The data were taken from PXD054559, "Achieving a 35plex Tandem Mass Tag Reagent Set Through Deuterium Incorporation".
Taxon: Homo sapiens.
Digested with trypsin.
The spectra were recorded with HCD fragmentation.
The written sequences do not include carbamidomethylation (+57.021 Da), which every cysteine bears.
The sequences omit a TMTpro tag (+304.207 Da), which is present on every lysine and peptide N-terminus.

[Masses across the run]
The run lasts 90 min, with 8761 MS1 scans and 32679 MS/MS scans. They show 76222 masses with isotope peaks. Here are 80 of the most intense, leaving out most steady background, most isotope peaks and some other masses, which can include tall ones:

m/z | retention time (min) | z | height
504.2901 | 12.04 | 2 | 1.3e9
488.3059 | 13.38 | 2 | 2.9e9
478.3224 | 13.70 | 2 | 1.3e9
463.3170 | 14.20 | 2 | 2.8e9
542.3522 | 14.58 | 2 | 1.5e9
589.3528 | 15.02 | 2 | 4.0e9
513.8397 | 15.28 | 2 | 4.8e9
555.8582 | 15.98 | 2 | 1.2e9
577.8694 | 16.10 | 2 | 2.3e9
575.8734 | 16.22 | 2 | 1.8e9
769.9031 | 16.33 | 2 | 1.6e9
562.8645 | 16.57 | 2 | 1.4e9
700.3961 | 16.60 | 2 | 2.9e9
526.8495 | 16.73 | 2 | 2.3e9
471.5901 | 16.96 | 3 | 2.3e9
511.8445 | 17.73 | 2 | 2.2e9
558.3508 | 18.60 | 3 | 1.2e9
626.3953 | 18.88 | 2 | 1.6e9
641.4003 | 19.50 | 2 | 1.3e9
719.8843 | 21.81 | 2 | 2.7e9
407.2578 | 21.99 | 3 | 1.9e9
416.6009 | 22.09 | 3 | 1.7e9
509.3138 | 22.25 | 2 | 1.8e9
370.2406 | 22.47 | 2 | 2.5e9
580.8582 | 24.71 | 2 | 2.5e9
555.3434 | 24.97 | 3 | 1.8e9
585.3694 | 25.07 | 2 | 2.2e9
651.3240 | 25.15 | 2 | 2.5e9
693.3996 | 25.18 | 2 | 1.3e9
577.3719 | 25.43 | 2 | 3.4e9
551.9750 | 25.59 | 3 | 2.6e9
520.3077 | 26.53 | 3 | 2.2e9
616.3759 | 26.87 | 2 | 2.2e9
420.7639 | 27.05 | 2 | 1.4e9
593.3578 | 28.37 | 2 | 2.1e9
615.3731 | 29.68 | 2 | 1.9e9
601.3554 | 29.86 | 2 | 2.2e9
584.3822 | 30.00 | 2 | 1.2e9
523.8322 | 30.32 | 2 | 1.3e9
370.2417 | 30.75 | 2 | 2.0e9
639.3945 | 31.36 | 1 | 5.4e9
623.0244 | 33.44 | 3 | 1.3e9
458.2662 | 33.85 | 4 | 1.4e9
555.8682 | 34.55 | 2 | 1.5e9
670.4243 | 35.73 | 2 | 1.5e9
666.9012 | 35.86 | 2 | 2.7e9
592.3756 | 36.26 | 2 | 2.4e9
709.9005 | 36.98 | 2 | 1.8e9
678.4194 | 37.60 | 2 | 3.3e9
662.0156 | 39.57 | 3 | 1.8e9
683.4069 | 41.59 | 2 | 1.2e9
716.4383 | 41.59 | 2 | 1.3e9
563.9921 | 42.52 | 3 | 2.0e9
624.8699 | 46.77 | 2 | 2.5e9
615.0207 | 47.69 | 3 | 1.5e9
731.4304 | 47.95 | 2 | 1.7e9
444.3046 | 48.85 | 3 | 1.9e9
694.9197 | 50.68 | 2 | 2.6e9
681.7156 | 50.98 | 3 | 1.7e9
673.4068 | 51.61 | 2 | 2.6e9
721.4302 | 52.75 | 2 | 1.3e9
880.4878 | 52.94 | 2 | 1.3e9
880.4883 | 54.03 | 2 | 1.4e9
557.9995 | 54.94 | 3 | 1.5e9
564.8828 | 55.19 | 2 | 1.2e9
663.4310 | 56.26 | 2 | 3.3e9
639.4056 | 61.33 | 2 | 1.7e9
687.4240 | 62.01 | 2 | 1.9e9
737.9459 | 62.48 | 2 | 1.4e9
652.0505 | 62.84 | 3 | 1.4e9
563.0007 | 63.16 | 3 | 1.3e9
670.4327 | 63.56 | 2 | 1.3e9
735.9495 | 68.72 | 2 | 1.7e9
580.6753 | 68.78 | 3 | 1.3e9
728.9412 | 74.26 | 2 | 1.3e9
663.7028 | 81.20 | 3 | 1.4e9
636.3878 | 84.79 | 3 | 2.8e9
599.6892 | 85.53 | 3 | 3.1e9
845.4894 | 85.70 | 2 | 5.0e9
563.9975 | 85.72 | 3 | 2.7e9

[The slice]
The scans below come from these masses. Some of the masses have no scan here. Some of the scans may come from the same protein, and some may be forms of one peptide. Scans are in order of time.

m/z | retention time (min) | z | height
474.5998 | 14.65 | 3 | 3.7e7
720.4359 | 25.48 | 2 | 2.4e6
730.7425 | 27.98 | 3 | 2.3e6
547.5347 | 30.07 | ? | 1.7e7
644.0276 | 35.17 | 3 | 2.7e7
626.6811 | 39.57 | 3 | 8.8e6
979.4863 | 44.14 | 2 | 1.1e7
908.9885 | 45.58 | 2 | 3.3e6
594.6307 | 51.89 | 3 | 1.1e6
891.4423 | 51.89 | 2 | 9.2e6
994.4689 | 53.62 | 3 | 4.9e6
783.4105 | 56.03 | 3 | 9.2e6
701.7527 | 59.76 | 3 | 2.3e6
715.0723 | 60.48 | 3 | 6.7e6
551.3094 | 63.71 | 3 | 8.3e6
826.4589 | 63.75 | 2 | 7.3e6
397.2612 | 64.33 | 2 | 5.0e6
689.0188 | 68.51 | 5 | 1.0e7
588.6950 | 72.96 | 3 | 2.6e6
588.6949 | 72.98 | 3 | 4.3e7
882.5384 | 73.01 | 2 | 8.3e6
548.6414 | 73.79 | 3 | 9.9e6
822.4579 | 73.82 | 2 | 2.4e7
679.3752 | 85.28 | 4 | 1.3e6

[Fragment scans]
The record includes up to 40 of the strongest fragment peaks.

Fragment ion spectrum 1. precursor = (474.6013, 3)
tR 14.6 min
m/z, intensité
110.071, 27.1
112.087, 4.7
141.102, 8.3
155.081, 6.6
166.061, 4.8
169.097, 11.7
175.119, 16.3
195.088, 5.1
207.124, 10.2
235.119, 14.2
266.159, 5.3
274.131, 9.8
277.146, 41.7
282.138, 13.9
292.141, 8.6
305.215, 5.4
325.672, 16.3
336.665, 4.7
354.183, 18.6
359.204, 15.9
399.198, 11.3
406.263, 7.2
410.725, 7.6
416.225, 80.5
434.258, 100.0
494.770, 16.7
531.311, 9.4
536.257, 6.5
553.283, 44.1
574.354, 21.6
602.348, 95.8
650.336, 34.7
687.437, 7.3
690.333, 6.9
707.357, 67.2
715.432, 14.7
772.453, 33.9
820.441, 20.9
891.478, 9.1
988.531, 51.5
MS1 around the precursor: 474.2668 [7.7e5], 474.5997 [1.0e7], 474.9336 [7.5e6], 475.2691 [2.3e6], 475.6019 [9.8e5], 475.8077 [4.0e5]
Fragment matches:
  175.119 y1 +R
  359.204 y3 +PS
  416.225 y4 +G
  553.283 y5 +H
  277.146 y5^2
  650.336 y6 +P
  325.672 y6^2
  707.357 y7 +G
  354.183 y7^2
  820.441 y8 +L
  410.725 y8^2
  891.478 y9 +A
  988.531 y10 +P
  494.770 y10^2
  434.258 b1 +E
  531.311 b2 +P
  602.348 b3 +A
  715.432 b4 +L
  772.453 b5 +G
  399.198 y4-NH3
  536.257 y5-NH3
  690.333 y7-NH3
  406.263 a1
  574.354 a3
  687.437 a4
  141.102 internal-PA-CO
  155.081 internal-GP
  169.097 internal-PA
  195.088 internal-HG
  207.124 internal-PH-CO
  235.119 internal-PH
  292.141 internal-GPH
  110.071 immonium H
  112.087 immonium R-NH3
  305.215 tag ion
Candidate: EPALGPHGPSR (very high, 99%)

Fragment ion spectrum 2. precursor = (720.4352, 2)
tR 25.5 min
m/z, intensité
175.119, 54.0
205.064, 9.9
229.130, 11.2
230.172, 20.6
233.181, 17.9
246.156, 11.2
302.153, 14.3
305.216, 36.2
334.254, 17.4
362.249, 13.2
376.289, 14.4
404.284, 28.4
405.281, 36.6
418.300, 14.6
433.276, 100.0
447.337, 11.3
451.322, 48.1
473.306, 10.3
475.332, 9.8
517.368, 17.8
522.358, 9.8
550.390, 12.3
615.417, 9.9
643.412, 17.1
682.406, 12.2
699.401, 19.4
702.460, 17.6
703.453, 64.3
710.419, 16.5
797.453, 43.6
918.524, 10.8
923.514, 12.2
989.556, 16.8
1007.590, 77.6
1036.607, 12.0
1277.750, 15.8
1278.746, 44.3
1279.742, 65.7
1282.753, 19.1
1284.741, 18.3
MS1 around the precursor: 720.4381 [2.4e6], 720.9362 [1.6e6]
Fragment matches:
  451.322 y1 +K
  550.390 y2 +V
  710.419 y3 +C
  797.453 y4 +S
  1007.590 y6 +PI
  433.276 b1 +Q
  643.412 b3 +PI
  405.281 a1
  615.417 a3
  305.216 tag ion
Candidate: QPISCVK (moderate, 75%); or VLGSQEAK (very low, 15%)
The fragments do not clearly separate these candidates.

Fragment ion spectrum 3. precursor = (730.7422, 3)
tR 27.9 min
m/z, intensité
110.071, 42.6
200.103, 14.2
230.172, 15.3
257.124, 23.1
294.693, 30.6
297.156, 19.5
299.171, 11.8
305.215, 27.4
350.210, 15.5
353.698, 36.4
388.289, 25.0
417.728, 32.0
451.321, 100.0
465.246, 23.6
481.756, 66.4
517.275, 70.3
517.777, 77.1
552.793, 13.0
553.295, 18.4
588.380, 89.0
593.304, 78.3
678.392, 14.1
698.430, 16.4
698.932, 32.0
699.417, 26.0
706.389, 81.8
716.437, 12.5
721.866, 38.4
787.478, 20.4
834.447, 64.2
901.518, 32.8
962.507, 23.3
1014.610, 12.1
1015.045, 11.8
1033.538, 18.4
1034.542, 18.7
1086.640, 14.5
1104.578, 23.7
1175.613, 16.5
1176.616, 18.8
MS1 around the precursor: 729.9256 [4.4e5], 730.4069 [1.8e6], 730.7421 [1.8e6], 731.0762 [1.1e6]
Fragment matches:
  451.321 y1 +K
  588.380 y2 +H
  294.693 y2^2
  716.437 y3 +Q
  787.478 y4 +A
  901.518 y5 +N
  1014.610 y6 +L
  678.392 y10^2
  465.246 b1 +C
  593.304 b2 +Q
  706.389 b3 +L
  834.447 b4 +Q
  962.507 b5 +Q
  1033.538 b6 +A
  1104.578 b7 +A
  1175.613 b8 +A
  698.430 y3-H2O
  699.417 y3-NH3
  350.210 y3-NH3^2
  200.103 internal-QA
  257.124 internal-QQ
  299.171 internal-ALN
  110.071 immonium H
  305.215 tag ion
  1034.542 b6 iso1
  1176.616 b8 iso1
Candidate: CQLQQAAALNAQHK selected as M+1 (very high, 99%)

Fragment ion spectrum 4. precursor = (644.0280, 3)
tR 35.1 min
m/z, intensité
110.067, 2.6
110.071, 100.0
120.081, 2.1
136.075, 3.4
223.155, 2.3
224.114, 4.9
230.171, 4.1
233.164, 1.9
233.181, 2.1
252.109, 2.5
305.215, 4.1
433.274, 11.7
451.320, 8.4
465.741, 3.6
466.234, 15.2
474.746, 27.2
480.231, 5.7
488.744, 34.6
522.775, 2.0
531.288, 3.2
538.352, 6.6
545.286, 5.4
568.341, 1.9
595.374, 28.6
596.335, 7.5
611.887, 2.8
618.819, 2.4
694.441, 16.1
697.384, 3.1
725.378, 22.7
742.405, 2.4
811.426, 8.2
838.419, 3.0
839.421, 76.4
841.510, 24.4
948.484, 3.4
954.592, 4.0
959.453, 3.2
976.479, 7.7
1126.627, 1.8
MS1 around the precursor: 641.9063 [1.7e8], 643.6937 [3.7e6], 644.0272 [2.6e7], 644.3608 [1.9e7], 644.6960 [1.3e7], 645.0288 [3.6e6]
Fragment matches:
  451.320 y1 +K
  538.352 y2 +S
  595.374 y3 +G
  694.441 y4 +V
  841.510 y5 +F
  954.592 y6 +I
  433.274 b1 +Q
  596.335 b2 +Y
  725.378 b3 +E
  839.421 b4 +N
  976.479 b5 +H
  488.744 b5^2
  545.286 b6^2 +I
  618.819 b7^2 +F
  959.453 b5-NH3
  480.231 b5-NH3^2
  568.341 a2
  697.384 a3
  811.426 a4
  948.484 a5
  224.114 internal-NH-CO
  252.109 internal-NH
  110.071 immonium H
  120.081 immonium F
  136.075 immonium Y
  305.215 tag ion
Candidate: QYENHIFVGSK (very high, 99%)

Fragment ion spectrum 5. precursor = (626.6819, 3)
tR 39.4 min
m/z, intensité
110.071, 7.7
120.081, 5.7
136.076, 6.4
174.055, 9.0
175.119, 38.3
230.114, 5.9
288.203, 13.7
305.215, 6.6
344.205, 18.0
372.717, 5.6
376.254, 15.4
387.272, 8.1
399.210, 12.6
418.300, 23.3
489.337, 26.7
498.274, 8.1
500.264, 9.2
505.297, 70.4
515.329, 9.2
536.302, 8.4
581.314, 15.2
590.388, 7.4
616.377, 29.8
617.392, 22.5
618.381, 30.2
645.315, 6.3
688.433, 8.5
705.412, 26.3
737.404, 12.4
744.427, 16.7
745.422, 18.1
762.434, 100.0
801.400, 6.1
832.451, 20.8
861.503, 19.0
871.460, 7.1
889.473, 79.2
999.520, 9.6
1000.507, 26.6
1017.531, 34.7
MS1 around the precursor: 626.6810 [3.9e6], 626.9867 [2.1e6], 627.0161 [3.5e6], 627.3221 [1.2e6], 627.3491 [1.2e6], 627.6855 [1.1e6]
Fragment matches:
  175.119 y1 +R
  288.203 y2 +L
  387.272 y3 +V
  515.329 y4 +Q
  616.377 y5 +T
  745.422 y6 +E
  832.451 y7 +S
  889.473 y8 +G
  1017.531 y9 +Q
  376.254 b1 +A
  505.297 b2 +E
  618.381 b3 +I
  705.412 b4 +S
  762.434 b5 +G
  861.503 b6 +V
  871.460 y8-H2O
  999.520 y9-H2O
  1000.507 y9-NH3
  500.264 y9-H2O^2
  744.427 b5-H2O
  590.388 a3
  230.114 internal-TQ
  305.215 tag ion
Candidate: AEISGVQGSETQVLR (very high, 99%)

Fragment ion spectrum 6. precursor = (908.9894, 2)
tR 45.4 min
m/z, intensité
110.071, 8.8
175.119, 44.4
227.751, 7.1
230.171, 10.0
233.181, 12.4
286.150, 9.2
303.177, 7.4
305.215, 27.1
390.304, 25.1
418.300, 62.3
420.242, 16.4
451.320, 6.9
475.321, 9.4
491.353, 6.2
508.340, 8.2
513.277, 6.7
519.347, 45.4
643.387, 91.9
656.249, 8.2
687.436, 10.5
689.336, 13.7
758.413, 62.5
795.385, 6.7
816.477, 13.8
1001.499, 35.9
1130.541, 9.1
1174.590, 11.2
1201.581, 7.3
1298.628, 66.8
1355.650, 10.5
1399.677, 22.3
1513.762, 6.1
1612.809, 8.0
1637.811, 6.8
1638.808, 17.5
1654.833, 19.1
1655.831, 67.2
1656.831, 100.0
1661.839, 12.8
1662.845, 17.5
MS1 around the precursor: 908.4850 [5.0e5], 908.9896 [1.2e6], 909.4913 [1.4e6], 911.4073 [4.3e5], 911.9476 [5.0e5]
Fragment matches:
  175.119 y1 +R
  303.177 y2 +Q
  643.387 y5 +LNI
  758.413 y6 +D
  1001.499 y9 +GAD
  1130.541 y10 +E
  1201.581 y11 +A
  1298.628 y12 +P
  1399.677 y13 +T
  418.300 b1 +L
  519.347 b2 +T
  687.436 b4 +PA
  816.477 b5 +E
  1174.590 b9
  286.150 y2-NH3
  513.277 y4-NH3
  390.304 a1
  491.353 a2
  305.215 tag ion
Candidate: LTPAEGADDLNIQR (very high, 99%)

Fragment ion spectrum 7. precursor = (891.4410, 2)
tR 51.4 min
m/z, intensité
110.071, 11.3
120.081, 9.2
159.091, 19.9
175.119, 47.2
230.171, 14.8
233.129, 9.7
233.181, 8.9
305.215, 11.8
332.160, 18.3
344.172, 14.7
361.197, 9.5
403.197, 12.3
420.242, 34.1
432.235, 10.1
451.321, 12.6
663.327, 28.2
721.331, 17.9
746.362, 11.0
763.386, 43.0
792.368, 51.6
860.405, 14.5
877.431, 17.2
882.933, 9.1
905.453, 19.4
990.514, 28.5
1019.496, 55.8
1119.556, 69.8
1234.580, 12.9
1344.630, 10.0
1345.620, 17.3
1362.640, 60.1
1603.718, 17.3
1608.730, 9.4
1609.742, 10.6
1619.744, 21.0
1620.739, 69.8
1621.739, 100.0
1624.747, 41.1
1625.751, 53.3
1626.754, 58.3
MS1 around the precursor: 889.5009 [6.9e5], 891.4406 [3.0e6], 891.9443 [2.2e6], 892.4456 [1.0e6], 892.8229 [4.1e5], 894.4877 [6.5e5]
Fragment matches:
  175.119 y1 +R
  361.197 y2 +W
  432.235 y3 +A
  763.386 y6 +PYA
  877.431 y7 +N
  990.514 y8 +L
  1119.556 y9 +E
  1234.580 y10 +D
  1362.640 y11 +Q
  420.242 b1 +D
  663.327 b3 +QD
  792.368 b4 +E
  905.453 b5 +L
  1019.496 b6 +N
  344.172 y2-NH3
  746.362 y6-NH3
  860.405 y7-NH3
  1344.630 y11-H2O
  1345.620 y11-NH3
  882.933 prec-NH3^2
  332.160 internal-PYA
  403.197 internal-PYAA
  159.091 immonium W
  305.215 tag ion
Candidate: DQDELNPYAAWR (very high, 99%)

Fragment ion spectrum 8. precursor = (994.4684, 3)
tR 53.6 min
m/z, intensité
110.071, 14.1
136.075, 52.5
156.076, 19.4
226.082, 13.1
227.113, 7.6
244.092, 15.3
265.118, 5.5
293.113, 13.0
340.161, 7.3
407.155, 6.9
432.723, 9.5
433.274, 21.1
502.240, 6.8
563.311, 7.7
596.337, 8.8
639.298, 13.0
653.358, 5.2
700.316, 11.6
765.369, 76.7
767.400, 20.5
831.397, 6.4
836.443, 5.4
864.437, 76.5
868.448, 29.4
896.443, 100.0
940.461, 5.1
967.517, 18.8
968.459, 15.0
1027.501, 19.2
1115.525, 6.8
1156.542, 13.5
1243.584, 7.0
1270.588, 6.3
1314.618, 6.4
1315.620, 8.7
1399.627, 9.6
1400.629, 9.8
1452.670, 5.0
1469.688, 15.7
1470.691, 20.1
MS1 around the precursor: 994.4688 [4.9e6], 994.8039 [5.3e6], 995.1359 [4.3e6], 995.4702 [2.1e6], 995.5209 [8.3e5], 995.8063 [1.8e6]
Fragment matches:
  156.076 y1 +H
  227.113 y2 +A
  502.240 y4 +FQ
  639.298 y5 +H
  1315.620 y11
  1469.688 y13 +PG
  563.311 b3 +SGN
  765.369 b5 +SD
  864.437 b6 +V
  1027.501 b7 +Y
  1156.542 b8 +E
  1270.588 b9 +N
  1399.627 b10 +E
  1452.670 y13-NH3
  836.443 a6
  226.082 internal-EN-H2O
  244.092 internal-EN
  265.118 internal-YT
  293.113 internal-YE
  340.161 internal-PGGQ
  407.155 internal-YEN
  110.071 immonium H
  136.075 immonium Y
  1400.629 b10 iso1
  1470.691 y13 iso1
Candidate: SGNSDVYENEIPGGQYTNLHFQAH (very high, 99%)

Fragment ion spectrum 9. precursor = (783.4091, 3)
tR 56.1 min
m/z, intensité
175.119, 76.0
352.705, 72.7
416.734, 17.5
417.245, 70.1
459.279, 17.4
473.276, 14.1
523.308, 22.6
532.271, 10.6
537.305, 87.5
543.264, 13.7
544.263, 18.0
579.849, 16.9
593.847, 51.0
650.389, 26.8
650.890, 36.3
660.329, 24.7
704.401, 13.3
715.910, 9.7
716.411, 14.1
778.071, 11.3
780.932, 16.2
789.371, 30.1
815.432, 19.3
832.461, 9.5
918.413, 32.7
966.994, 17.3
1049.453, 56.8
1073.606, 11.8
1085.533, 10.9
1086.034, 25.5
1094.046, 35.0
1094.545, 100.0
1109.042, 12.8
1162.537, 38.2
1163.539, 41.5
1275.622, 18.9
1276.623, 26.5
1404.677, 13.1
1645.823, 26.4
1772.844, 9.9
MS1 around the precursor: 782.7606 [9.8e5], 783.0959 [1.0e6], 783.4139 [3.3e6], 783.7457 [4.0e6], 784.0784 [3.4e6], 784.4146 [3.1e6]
Fragment matches:
  175.119 y1 +R
  417.245 y3 +LE
  532.271 y4 +D
  660.329 y5 +Q
  789.371 y6 +E
  918.413 y7 +E
  1049.453 y8 +M
  1162.537 y9 +L
  1275.622 y10 +L
  704.401 b3 +RQD
  352.705 b3^2
  832.461 b4 +Q
  416.734 b4^2
  473.276 b5^2 +L
  1073.606 b6 +Q
  537.305 b6^2
  593.847 b7^2 +L
  650.389 b8^2 +L
  715.910 b9^2 +M
  815.432 b4-NH3
  650.890 b8^2 iso1
  716.411 b9^2 iso1
  1163.539 y9 iso1
  1276.623 y10 iso1
Candidate: RQDQLQLLMEEQDLER (very high, 99%)

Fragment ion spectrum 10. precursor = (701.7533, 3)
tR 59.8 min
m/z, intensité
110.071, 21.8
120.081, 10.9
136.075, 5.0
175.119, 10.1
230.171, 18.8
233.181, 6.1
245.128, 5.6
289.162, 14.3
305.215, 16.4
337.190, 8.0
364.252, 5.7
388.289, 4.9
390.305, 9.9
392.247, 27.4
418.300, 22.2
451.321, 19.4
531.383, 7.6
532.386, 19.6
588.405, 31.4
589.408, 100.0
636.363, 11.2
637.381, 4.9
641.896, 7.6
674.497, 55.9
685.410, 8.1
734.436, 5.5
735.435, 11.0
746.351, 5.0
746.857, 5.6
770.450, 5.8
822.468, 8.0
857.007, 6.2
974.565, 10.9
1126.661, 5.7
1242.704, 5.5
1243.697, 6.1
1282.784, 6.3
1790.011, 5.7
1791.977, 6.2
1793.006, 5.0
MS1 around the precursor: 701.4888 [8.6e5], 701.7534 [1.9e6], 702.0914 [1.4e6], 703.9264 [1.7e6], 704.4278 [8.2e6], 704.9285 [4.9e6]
Fragment matches:
  451.321 y1 +K
  734.436 y7^2
  392.247 b1 +S
  636.363 b3 +PF
  735.435 b4 +V
  822.468 b5 +S
  364.252 a1
  120.081 immonium F
  305.215 tag ion
Candidate: SPFVSPWDKK (very high, 99%)

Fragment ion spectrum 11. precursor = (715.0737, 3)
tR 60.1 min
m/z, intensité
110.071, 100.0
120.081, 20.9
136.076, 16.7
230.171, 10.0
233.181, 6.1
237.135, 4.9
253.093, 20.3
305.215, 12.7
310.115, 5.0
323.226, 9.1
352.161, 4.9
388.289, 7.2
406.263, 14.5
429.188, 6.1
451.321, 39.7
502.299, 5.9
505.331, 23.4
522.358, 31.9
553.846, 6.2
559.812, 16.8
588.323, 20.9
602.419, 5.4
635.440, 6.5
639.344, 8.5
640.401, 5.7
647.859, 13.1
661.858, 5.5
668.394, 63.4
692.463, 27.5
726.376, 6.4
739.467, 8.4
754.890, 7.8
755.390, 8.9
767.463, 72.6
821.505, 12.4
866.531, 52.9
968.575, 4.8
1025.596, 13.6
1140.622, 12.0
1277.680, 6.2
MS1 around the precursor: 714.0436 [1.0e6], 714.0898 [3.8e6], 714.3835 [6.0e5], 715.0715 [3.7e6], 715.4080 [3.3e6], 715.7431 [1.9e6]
Fragment matches:
  451.321 y1 +K
  522.358 y2 +A
  635.440 y3 +L
  692.463 y4 +G
  821.505 y5 +E
  968.575 y6 +F
  1025.596 y7 +G
  1140.622 y8 +D
  1277.680 y9 +H
  639.344 y9^2
  406.263 b1 +T
  505.331 b2 +V
  668.394 b3 +Y
  767.463 b4 +V
  866.531 b5 +V
  502.299 b6^2 +H
  559.812 b7^2 +D
  588.323 b8^2 +G
  661.858 b9^2 +F
  726.376 b10^2 +E
  754.890 b11^2 +G
  640.401 a3
  739.467 a4
  237.135 internal-VH
  253.093 internal-HD
  310.115 internal-HDG
  352.161 internal-VHD
  110.071 immonium H
  120.081 immonium F
  136.076 immonium Y
  305.215 tag ion
  755.390 b11^2 iso1
Candidate: TVYVVHDGFEGLAK (very high, 99%)

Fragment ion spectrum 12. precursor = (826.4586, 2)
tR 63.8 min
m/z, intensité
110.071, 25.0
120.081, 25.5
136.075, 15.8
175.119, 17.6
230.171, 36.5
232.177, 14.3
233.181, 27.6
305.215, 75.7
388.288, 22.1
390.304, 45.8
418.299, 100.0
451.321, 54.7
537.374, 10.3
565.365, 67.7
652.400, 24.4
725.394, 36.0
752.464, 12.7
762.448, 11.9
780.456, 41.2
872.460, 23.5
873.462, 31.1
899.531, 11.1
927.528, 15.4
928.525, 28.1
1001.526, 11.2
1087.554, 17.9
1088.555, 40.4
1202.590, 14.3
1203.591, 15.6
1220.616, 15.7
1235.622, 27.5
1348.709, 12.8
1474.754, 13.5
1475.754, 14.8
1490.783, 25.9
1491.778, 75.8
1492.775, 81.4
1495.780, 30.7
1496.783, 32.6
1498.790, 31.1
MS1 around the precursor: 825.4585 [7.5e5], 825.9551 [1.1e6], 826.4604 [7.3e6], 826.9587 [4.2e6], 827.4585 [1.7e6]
Fragment matches:
  451.321 y1 +K
  725.394 y3 +CN
  872.460 y4 +F
  418.299 b1 +L
  565.365 b2 +F
  652.400 b3 +S
  780.456 b4 +Q
  927.528 b5 +F
  1087.554 b6 +C
  762.448 b4-H2O
  390.304 a1
  537.374 a2
  752.464 a4
  899.531 a5
  120.081 immonium F
  305.215 tag ion
Candidate: LFSQFCNK (very high, 99%)

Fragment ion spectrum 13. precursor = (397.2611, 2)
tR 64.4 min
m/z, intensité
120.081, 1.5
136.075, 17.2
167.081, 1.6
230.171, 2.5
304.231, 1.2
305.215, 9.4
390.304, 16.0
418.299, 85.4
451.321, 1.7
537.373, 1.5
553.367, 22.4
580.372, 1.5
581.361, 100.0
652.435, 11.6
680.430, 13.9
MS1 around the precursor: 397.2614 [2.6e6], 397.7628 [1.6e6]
Fragment matches: nothing assigned
Candidate: not identified

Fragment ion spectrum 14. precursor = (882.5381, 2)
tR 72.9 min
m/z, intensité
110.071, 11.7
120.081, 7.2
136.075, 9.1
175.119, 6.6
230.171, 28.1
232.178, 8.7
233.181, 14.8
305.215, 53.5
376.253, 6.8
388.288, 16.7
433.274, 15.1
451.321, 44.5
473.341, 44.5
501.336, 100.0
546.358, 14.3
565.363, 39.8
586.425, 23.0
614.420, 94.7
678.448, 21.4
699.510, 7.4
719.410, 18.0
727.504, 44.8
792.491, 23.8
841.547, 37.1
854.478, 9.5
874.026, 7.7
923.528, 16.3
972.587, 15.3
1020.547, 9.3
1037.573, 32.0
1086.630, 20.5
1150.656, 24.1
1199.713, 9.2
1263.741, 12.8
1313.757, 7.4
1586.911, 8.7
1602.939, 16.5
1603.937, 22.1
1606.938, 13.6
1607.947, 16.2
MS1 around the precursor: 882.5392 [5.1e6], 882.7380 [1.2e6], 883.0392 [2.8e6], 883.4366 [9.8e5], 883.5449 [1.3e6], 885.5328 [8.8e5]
Fragment matches:
  451.321 y1 +K
  565.363 y2 +N
  678.448 y3 +L
  792.491 y4 +N
  923.528 y5 +M
  1037.573 y6 +N
  1150.656 y7 +I
  1263.741 y8 +I
  501.336 b2 +PV
  614.420 b3 +I
  727.504 b4 +I
  841.547 b5 +N
  972.587 b6 +M
  1086.630 b7 +N
  1199.713 b8 +L
  1313.757 b9 +N
  1020.547 y6-NH3
  473.341 a2
  586.425 a3
  699.510 a4
  874.026 prec-NH3^2
  305.215 tag ion
Candidate: PVIINMNLNK (very high, 99%)

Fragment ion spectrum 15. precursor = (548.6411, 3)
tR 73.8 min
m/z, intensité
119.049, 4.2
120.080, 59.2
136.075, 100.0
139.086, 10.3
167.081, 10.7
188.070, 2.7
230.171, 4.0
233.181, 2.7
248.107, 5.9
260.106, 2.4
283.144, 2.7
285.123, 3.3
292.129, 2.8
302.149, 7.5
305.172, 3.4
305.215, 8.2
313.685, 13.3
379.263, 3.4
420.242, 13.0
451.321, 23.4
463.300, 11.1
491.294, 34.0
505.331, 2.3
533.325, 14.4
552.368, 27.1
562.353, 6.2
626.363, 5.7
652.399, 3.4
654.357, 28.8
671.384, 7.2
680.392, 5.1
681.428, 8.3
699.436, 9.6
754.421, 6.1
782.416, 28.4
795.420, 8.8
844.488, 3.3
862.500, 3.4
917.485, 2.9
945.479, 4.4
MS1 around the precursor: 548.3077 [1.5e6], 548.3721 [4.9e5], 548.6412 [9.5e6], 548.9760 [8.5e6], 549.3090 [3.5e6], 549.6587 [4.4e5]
Fragment matches:
  451.321 y1 +K
  552.368 y2 +T
  699.436 y3 +F
  862.500 y4 +Y
  491.294 b1 +W
  654.357 b2 +Y
  782.416 b3 +Q
  945.479 b4 +Y
  681.428 y3-H2O
  844.488 y4-H2O
  463.300 a1
  626.363 a2
  754.421 a3
  917.485 a4
  292.129 internal-YQ
  120.080 immonium F
  136.075 immonium Y
  305.215 tag ion
Candidate: WYQYFTK (very high, 99%)

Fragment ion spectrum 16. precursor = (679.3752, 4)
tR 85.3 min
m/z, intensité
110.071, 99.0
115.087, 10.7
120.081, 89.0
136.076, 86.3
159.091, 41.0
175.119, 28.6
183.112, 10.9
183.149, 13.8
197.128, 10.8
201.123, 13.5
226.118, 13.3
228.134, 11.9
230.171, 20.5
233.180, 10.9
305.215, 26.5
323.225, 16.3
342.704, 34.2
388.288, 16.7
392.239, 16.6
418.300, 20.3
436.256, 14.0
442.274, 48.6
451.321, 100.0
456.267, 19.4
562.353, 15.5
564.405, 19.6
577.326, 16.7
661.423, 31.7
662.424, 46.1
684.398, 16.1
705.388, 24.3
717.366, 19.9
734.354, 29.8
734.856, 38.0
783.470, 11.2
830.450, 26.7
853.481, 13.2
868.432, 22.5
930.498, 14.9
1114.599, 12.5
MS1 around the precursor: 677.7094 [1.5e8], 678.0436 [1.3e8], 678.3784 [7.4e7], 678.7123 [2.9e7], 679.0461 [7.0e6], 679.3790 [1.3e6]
Fragment matches:
  175.119 y1 +R
  717.366 y5
  830.450 y6 +L
  1114.599 y9 +GNI
  442.274 b1 +H
  684.398 b3 +IE
  342.704 b3^2
  783.470 b4 +V
  392.239 b4^2
  456.267 b5^2 +Q
  110.071 immonium H
  136.076 immonium Y
  305.215 tag ion
Candidate: HIEVQILGDQYGNILHLYER (high, 90%)

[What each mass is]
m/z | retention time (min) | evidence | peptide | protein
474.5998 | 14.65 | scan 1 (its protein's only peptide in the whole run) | EPALGPHGPSR | RAVER1 (rests on one peptide)
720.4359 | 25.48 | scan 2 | QPISCVK (uncertain) | -
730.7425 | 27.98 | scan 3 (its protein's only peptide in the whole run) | CQLQQAAALNAQHK selected as M+1 | ESS2 (rests on one peptide)
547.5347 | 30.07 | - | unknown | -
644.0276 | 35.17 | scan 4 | QYENHIFVGSK | MRPS30
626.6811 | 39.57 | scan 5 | AEISGVQGSETQVLR | EHBP1L1
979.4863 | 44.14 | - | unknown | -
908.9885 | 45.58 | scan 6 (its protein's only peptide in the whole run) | LTPAEGADDLNIQR | SEMA6B (rests on one peptide)
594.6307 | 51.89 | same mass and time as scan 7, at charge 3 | DQDELNPYAAWR | TIMM44
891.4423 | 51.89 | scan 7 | DQDELNPYAAWR | TIMM44
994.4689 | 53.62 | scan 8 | SGNSDVYENEIPGGQYTNLHFQAH | PC
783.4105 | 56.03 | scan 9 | RQDQLQLLMEEQDLER | EHBP1L1
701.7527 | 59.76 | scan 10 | SPFVSPWDKK | DHX57
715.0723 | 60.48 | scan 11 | TVYVVHDGFEGLAK | PFKL
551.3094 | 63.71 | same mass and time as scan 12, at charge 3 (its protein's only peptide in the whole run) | LFSQFCNK | SMYD5 (rests on one peptide)
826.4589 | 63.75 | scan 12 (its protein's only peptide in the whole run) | LFSQFCNK | SMYD5 (rests on one peptide)
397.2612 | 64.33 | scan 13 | unknown | -
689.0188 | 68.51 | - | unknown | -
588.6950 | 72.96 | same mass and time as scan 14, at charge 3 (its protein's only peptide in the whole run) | PVIINMNLNK | RLIG1 (rests on one peptide)
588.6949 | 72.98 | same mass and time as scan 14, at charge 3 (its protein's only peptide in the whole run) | PVIINMNLNK | RLIG1 (rests on one peptide)
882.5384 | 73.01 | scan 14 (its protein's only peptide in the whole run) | PVIINMNLNK | RLIG1 (rests on one peptide)
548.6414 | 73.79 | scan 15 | WYQYFTK | MRPS30
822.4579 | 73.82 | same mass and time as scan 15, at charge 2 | WYQYFTK | MRPS30
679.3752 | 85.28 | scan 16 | HIEVQILGDQYGNILHLYER | PC

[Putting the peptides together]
- Scans 4 and 15: 2 peptides of Large ribosomal subunit protein mL65 (MRPS30, Q9NP92). These scans cover residues 105-111 and 277-287 of its 439 residues.
- Scans 5 and 9: 2 peptides of EH domain-binding protein 1-like protein 1 (EHBP1L1, Q8N3D4). These scans cover residues 919-933 and 1421-1436 of its 1523 residues.
- Scans 8 and 16: 2 peptides of Pyruvate carboxylase, mitochondrial (PC, P11498). These scans cover residues 244-263 and 856-879 of its 1178 residues.